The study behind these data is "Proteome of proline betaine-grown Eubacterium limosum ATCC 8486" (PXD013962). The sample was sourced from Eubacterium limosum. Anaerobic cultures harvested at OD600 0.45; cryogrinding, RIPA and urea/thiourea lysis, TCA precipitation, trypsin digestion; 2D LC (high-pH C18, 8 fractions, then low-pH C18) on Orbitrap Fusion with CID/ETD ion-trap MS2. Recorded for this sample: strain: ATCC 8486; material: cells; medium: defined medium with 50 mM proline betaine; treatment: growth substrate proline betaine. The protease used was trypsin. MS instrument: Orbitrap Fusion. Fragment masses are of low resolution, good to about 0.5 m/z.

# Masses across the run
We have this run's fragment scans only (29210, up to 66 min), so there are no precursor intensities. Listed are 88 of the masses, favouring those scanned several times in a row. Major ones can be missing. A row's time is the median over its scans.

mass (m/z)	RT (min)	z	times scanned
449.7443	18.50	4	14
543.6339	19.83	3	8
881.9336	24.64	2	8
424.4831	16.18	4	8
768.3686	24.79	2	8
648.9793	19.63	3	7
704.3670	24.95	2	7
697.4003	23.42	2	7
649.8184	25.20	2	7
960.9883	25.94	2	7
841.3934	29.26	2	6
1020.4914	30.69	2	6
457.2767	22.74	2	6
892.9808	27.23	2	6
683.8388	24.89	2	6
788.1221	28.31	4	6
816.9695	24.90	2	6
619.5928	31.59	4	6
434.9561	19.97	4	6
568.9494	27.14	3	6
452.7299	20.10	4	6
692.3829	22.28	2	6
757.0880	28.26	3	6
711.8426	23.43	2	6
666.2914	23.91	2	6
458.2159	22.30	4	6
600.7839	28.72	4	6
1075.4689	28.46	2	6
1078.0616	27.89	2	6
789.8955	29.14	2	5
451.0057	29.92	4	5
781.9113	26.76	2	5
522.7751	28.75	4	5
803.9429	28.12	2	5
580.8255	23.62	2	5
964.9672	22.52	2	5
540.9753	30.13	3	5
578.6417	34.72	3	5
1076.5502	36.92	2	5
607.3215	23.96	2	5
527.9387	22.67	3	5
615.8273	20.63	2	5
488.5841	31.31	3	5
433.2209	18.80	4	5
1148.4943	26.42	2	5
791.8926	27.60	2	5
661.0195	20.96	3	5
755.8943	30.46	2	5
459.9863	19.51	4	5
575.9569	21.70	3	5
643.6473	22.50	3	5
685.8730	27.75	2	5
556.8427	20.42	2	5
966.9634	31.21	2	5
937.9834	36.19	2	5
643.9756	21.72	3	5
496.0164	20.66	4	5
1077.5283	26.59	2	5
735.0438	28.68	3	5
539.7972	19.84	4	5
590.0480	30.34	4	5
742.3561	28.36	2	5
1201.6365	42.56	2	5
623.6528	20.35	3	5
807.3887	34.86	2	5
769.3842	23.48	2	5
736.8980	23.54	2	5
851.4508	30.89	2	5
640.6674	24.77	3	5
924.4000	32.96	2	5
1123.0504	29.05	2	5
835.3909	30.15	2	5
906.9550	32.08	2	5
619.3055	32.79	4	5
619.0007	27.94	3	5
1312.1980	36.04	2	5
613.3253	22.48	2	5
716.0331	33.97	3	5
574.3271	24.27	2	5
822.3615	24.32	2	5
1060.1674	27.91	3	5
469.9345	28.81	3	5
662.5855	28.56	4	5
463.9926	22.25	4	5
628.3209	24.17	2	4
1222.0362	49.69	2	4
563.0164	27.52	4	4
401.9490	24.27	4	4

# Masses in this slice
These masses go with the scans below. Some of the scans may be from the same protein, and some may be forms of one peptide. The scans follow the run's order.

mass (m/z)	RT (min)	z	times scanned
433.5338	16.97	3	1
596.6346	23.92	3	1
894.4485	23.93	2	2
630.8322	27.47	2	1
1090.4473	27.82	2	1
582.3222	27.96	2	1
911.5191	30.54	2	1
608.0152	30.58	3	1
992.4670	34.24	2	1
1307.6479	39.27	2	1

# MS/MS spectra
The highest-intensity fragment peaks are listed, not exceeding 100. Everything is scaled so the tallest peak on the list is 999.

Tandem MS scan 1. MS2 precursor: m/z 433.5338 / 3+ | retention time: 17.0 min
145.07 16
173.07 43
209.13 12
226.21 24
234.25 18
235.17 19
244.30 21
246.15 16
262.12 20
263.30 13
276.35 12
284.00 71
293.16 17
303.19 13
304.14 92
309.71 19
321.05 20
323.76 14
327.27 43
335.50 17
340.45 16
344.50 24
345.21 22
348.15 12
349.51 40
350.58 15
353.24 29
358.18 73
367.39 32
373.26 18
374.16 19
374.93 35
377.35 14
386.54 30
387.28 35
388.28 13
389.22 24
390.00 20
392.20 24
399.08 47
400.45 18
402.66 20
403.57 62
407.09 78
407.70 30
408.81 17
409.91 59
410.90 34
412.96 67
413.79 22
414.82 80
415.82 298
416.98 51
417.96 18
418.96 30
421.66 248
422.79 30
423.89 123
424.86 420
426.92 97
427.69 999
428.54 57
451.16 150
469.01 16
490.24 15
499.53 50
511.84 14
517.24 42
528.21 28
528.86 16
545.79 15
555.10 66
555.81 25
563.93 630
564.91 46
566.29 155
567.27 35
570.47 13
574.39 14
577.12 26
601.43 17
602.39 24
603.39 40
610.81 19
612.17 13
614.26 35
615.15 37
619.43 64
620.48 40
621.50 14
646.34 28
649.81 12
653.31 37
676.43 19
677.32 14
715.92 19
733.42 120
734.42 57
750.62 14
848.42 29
Peptide candidates:
1) ATEKDTSDFER [0.99]
Identified fragments:
- 173.07: b2
- 304.14: y2
- 415.82: b8-H2O++
- 424.86: b8++
- 427.69: parent-H2O+++
- 451.16: y3
- 563.93: y9++
- 566.29: y4
- 567.27: y4 M+1
- 646.34: b6
- 653.31: y5
- 733.42: b7
- 734.42: b7 M+1
- 848.42: b8

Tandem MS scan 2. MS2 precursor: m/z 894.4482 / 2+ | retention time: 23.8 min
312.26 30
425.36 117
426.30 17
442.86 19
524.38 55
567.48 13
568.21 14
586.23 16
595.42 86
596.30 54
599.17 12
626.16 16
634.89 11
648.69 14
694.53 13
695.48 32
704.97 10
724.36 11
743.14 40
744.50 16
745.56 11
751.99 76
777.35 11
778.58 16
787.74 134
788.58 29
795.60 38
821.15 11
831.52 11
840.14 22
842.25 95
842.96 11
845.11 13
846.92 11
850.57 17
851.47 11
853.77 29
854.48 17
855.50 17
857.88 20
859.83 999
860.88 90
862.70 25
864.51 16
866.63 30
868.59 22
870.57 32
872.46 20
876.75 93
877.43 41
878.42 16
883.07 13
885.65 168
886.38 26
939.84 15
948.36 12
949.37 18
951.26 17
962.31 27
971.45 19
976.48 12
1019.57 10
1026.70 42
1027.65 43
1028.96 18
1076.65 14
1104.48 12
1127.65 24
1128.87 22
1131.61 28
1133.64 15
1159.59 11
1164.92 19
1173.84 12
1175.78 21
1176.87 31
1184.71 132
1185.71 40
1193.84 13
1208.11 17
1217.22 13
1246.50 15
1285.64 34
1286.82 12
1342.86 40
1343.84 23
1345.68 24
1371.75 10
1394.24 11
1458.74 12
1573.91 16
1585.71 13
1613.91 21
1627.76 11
Peptide candidates:
1) TLAC[Carbamidomethyl]GTGTC[Carbamidomethyl]ATVAVLHR [0.99]
Identified fragments:
- 312.26: y2
- 425.36: y3
- 426.30: y3 M+1
- 524.38: y4
- 595.42: y5
- 751.99: y14++
- 787.74: y15++
- 795.60: y7
- 866.63: y8
- 885.65: parent-H2O++
- 1026.70: y9
- 1127.65: y10
- 1184.71: y11
- 1185.71: y11 M+1
- 1285.64: y12
- 1286.82: y12 M+1
- 1342.86: y13
- 1343.84: y13 M+1
- 1345.68: b14-H2O
- 1613.91: b16

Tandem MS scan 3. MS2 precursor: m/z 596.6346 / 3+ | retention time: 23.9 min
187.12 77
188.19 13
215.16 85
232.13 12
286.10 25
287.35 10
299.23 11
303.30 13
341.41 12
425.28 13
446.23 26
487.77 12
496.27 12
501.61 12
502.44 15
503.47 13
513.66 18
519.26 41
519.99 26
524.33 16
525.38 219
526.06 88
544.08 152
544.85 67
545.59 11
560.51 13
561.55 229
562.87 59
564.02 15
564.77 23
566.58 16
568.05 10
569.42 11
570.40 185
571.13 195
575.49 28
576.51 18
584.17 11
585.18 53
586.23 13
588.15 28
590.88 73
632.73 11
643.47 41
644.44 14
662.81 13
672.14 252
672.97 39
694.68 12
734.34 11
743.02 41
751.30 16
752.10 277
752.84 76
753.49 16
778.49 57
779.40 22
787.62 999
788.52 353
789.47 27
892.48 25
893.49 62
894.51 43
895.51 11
Peptide candidates:
1) TLAC[Carbamidomethyl]GTGTC[Carbamidomethyl]ATVAVLHR [0.99]
Identified fragments:
- 187.12: a2
- 215.16: b2
- 286.10: b3
- 446.23: b4
- 525.38: y15+++
- 590.88: parent-H2O+++
- 672.14: y13++
- 752.10: y14++
- 787.62: y15++

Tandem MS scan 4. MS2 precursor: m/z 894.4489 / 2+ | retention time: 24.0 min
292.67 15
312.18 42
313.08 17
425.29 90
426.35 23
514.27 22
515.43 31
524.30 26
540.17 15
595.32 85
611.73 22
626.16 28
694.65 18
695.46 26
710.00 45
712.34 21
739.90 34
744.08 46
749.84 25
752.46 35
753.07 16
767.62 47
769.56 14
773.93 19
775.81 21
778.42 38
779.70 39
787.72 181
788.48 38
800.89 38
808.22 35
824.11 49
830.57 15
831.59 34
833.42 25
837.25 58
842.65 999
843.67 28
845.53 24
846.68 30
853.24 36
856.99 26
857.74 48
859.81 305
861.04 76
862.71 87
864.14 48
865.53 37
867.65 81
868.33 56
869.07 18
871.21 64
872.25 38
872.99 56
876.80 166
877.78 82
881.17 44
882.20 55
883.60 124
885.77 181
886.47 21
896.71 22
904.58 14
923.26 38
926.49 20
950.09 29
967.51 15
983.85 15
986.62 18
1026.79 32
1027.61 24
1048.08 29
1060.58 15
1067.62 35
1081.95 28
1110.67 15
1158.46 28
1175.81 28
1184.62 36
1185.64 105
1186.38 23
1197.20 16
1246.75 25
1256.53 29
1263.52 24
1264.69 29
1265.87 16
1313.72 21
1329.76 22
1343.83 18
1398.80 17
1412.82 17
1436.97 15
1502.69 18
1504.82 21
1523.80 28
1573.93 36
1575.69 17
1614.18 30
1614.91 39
The same precursor as scan 2 and at about the same time. Recurring here: that scan's y2, y3, y4, y5, y11 and y15++.
Peptide candidates:
1) TLAC[Carbamidomethyl]GTGTC[Carbamidomethyl]ATVAVLHR [0.99]
Identified fragments:
- 312.18: y2
- 425.29: y3
- 426.35: y3 M+1
- 524.30: y4
- 595.32: y5
- 787.72: y15++
- 885.77: parent-H2O++
- 1184.62: y11
- 1264.69: b13
- 1265.87: b13 M+1

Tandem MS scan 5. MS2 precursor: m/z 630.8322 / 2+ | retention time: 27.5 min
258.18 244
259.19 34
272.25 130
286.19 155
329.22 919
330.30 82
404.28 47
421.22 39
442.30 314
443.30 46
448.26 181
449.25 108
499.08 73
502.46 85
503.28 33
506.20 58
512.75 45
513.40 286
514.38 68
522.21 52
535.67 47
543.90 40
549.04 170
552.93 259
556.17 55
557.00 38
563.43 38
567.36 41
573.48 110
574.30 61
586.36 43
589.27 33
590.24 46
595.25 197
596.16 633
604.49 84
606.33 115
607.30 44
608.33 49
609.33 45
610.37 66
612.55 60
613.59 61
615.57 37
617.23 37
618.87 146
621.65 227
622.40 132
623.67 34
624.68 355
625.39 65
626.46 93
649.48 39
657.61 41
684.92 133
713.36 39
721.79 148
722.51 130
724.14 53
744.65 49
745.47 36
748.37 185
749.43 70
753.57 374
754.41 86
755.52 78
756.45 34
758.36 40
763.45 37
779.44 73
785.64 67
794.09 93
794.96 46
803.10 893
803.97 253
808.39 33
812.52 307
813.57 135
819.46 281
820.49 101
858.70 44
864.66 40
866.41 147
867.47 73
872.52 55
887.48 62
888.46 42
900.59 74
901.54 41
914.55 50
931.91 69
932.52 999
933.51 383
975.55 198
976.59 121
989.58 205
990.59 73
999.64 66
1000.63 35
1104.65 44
Peptide candidates:
1) GVEYGEIALGPR [0.99]
Identified fragments:
- 258.18: a3
- 272.25: y2
- 286.19: b3
- 329.22: y3
- 421.22: a4
- 442.30: y4
- 443.30: y4 M+1
- 449.25: b4
- 506.20: b5
- 513.40: y5
- 514.38: y5 M+1
- 552.93: y10++
- 617.23: b6-H2O
- 626.46: y6
- 748.37: b7
- 749.43: b7 M+1
- 812.52: y8
- 813.57: y8 M+1
- 819.46: b8
- 820.49: b8 M+1
- 914.55: b9-H2O
- 932.52: b9
- 933.51: b9 M+1
- 975.55: y9
- 976.59: y9 M+1
- 989.58: b10
- 990.59: b10 M+1
- 1104.65: y10

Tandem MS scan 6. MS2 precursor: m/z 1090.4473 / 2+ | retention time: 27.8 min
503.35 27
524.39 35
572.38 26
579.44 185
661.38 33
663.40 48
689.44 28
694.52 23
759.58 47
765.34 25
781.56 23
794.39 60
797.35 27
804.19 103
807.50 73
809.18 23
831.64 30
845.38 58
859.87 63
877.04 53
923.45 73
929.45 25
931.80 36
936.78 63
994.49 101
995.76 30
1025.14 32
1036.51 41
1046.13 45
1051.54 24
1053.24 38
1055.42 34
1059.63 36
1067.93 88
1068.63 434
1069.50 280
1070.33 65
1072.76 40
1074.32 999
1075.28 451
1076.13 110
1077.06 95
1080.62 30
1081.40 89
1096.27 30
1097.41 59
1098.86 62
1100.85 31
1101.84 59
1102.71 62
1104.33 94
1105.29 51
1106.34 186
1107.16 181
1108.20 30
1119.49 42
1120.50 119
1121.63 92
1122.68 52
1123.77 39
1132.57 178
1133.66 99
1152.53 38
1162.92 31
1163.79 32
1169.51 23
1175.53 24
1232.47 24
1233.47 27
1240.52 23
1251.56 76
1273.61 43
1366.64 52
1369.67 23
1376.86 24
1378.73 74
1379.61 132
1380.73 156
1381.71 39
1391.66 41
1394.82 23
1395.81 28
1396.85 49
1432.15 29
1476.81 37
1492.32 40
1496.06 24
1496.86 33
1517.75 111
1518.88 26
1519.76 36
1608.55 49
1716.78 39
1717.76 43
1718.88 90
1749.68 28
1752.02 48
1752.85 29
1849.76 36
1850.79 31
Peptide candidates:
1) MNYYNQDGSIAEMC[Carbamidomethyl]GN[Deamidated]GVR [0.85]
Identified fragments:
- 503.35: y5
- 572.38: b4
- 663.40: y6
- 794.39: y7
- 797.35: b6-NH3
- 923.45: y8
- 929.45: b7
- 994.49: y9
- 1055.42: b9-H2O
- 1081.40: parent-H2O++
- 1169.51: b10-NH3
- 1240.52: b11-NH3
- 1251.56: y12
- 1366.64: y13
- 1369.67: b12-NH3
- 1517.75: b13
- 1518.88: b13 M+1
- 1716.78: b15-H2O
- 1849.76: b16
- 1850.79: b16 M+1

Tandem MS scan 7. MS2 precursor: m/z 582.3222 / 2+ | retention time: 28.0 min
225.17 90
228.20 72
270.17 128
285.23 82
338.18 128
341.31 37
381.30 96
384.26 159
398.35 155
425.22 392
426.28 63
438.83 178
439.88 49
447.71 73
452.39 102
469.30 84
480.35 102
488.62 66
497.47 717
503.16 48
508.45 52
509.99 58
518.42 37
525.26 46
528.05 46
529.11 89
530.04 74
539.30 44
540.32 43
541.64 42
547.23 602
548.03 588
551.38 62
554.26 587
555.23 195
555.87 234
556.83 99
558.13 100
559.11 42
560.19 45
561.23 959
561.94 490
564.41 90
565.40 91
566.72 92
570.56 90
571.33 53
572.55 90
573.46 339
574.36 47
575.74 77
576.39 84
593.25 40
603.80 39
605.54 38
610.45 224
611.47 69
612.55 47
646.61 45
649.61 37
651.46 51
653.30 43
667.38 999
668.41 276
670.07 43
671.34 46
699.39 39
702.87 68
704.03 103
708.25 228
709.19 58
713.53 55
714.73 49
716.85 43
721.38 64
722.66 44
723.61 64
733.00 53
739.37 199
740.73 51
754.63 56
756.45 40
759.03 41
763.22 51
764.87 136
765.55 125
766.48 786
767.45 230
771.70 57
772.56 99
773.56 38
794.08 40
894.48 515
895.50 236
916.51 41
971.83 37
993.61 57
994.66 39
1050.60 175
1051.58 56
Peptide candidates:
1) IGVQVLESYR [0.99]
Identified fragments:
- 270.17: b3
- 338.18: y2
- 381.30: b4-NH3
- 398.35: b4
- 425.22: y3
- 426.28: y3 M+1
- 480.35: b5-NH3
- 497.47: y8++ or b5
- 554.26: y4
- 555.23: y4 M+1
- 573.46: parent-H2O++
- 610.45: b6
- 611.47: b6 M+1
- 667.38: y5
- 668.41: y5 M+1
- 721.38: b7-H2O
- 739.37: b7
- 766.48: y6
- 767.45: y6 M+1
- 894.48: y7
- 895.50: y7 M+1
- 993.61: y8
- 994.66: y8 M+1
- 1050.60: y9
- 1051.58: y9 M+1

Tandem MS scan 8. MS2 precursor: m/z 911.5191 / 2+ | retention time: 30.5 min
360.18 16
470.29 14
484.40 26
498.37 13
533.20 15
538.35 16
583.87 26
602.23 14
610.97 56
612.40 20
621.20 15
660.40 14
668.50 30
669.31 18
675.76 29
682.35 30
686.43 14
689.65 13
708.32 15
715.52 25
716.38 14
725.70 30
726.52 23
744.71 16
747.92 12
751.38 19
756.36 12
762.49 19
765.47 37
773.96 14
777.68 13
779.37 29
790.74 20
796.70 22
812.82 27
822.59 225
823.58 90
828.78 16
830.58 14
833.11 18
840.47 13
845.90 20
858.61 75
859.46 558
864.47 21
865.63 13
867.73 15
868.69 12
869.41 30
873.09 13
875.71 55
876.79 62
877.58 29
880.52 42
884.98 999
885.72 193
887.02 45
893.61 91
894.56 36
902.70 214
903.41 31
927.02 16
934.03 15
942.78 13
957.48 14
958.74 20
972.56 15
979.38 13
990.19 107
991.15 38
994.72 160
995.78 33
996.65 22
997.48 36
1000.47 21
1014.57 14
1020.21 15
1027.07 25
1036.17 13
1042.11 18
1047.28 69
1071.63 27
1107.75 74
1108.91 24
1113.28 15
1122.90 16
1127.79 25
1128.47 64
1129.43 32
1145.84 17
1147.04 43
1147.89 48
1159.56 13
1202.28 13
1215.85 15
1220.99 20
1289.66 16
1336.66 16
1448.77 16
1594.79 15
Peptide candidates:
1) EIEDDLITAPIKPVIR [0.99]
Identified fragments:
- 484.40: y4
- 610.97: y11++
- 612.40: y5
- 668.50: y12++
- 715.52: b6
- 716.38: b6 M+1
- 725.70: y6
- 822.59: y7
- 823.58: y7 M+1
- 893.61: y8
- 894.56: y8 M+1
- 902.70: parent-H2O++
- 994.72: y9
- 995.78: y9 M+1
- 1000.47: b9
- 1107.75: y10
- 1108.91: y10 M+1
- 1220.99: y11

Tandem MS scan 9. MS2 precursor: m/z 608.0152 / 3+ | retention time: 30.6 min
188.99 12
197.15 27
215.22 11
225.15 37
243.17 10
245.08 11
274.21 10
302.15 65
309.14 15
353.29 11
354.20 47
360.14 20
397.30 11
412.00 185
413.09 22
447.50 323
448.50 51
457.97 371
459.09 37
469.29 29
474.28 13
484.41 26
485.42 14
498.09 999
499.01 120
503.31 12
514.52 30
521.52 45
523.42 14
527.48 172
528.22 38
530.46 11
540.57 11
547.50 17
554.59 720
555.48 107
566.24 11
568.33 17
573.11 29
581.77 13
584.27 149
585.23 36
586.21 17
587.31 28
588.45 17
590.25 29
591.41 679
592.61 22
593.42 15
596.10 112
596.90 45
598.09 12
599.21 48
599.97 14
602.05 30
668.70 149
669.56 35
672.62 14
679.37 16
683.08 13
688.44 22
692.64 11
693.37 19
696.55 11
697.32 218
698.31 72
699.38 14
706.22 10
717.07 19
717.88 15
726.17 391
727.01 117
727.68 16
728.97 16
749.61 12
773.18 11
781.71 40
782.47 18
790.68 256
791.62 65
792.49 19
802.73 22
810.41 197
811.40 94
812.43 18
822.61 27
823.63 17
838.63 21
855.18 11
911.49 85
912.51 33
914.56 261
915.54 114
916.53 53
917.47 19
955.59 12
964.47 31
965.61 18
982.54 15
Same neutral mass as scan 8, at another charge and at about the same time. The peaks in common include scan 8's y4, y7 and y12++.
Peptide candidates:
1) EIEDDLITAPIKPVIR [0.99]
Identified fragments:
- 225.15: b2-H2O
- 354.20: b3-H2O
- 412.00: y7++
- 447.50: y8++
- 469.29: b4-H2O
- 484.41: y4
- 498.09: y9++
- 527.48: y14+++
- 554.59: y10++
- 584.27: b5-H2O
- 585.23: b5-H2O M+1
- 668.70: y12++
- 697.32: b6-H2O
- 698.31: b6-H2O M+1
- 726.17: y13++
- 790.68: y14++
- 810.41: b7-H2O
- 811.40: b7-H2O M+1
- 822.61: y7
- 823.63: y7 M+1
- 911.49: b8-H2O
- 912.51: b8-H2O M+1

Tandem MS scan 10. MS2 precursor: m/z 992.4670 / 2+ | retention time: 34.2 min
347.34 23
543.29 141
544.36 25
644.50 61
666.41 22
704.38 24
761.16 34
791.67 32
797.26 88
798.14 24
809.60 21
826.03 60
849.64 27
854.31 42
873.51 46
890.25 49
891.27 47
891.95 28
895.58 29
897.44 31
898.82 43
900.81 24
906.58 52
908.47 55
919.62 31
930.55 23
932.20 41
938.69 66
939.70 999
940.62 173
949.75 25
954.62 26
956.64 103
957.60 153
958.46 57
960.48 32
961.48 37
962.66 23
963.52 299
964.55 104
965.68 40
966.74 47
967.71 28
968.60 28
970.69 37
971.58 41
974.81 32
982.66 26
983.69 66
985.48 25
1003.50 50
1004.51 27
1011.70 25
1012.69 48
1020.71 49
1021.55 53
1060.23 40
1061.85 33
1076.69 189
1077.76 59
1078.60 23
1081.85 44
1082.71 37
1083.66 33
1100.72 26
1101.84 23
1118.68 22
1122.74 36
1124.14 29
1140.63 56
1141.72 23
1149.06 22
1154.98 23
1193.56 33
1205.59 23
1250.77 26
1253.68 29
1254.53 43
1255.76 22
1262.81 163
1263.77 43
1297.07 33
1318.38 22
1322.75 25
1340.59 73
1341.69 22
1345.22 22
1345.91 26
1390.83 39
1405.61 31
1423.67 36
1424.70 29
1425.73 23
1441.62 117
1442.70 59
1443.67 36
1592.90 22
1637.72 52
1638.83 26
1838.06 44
Peptide candidates:
1) TTC[Carbamidomethyl]C[Carbamidomethyl]AQWLGDFTPVSIK [0.99]
Identified fragments:
- 347.34: y3
- 543.29: y5
- 544.36: y5 M+1
- 644.50: y6
- 704.38: b6-H2O
- 791.67: y7
- 906.58: y8
- 908.47: b7
- 963.52: y9
- 964.55: y9 M+1
- 1003.50: b8-H2O
- 1021.55: b8
- 1076.69: y10
- 1077.76: y10 M+1
- 1193.56: b10
- 1262.81: y11
- 1263.77: y11 M+1
- 1340.59: b11
- 1341.69: b11 M+1
- 1390.83: y12
- 1423.67: b12-H2O
- 1441.62: b12
- 1442.70: b12 M+1
- 1637.72: b14
- 1638.83: b14 M+1

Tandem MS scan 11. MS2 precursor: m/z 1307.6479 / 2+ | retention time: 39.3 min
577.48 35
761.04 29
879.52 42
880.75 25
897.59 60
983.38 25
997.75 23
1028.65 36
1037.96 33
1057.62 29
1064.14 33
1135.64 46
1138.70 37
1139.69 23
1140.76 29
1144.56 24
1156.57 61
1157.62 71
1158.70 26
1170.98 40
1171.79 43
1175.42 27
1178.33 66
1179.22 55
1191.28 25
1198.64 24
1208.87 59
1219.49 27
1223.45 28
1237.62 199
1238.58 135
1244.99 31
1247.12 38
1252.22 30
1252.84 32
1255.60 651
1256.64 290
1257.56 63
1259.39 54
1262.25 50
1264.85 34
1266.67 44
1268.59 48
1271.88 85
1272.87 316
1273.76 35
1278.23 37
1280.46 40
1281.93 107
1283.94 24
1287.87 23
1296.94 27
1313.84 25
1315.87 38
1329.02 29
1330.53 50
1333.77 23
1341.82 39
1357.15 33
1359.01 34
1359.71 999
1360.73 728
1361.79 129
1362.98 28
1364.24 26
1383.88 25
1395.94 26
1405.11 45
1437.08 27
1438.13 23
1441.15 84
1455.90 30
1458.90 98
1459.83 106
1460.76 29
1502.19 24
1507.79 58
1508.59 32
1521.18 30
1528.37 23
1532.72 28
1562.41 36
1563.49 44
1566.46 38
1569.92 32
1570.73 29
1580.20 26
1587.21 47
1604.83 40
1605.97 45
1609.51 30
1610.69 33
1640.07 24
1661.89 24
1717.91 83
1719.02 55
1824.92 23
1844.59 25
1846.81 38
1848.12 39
Peptide candidates:
1) VVFTGTYEMQVPNEEEALFAALR [0.90]
Identified fragments:
- 879.52: b8-H2O
- 897.59: b8
- 1028.65: b9
- 1156.57: b10
- 1237.62: b11-H2O
- 1255.60: b11
- 1256.64: b11 M+1
- 1359.71: y12
- 1360.73: y12 M+1
- 1458.90: y13
- 1459.83: y13 M+1
- 1569.92: y14-NH3
- 1570.73: y14-NH3 M+1
- 1717.91: y15
- 1719.02: y15 M+1

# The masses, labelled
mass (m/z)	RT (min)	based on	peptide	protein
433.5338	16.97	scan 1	ATEKDTSDFER	Stage 0 sporulation protein (A0AAC9QRZ4)
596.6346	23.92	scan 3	TLAC[Carbamidomethyl]GTGTC[Carbamidomethyl]ATVAVLHR	dapF
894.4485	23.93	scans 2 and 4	TLAC[Carbamidomethyl]GTGTC[Carbamidomethyl]ATVAVLHR	dapF
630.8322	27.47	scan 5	GVEYGEIALGPR	Stage 0 sporulation protein (A0AAC9QRZ4)
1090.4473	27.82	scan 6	MNYYNQDGSIAEMC[Carbamidomethyl]GN[Deamidated]GVR	dapF
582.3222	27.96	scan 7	IGVQVLESYR	dapF
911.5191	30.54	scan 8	EIEDDLITAPIKPVIR	Stage 0 sporulation protein (A0AAC9QRZ4)
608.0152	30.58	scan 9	EIEDDLITAPIKPVIR	Stage 0 sporulation protein (A0AAC9QRZ4)
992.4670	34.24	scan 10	TTC[Carbamidomethyl]C[Carbamidomethyl]AQWLGDFTPVSIK	Stage 0 sporulation protein (A0AAC9QRZ4)
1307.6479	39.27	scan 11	VVFTGTYEMQVPNEEEALFAALR	dapF

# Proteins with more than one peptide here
- Scans 1, 5, 8, 9 and 10: 4 peptides of Stage 0 sporulation protein (B2M23_02990, A0AAC9QRZ4). These scans cover residues 39-66, 68-78 and 165-181 of its 299 residues.
- Scans 2, 3, 4, 6, 7 and 11: 4 peptides of Diaminopimelate epimerase (dapF, A0AAC9QUD1). These scans cover residues 58-76, 103-112, 218-234 and 268-290 of its 292 residues.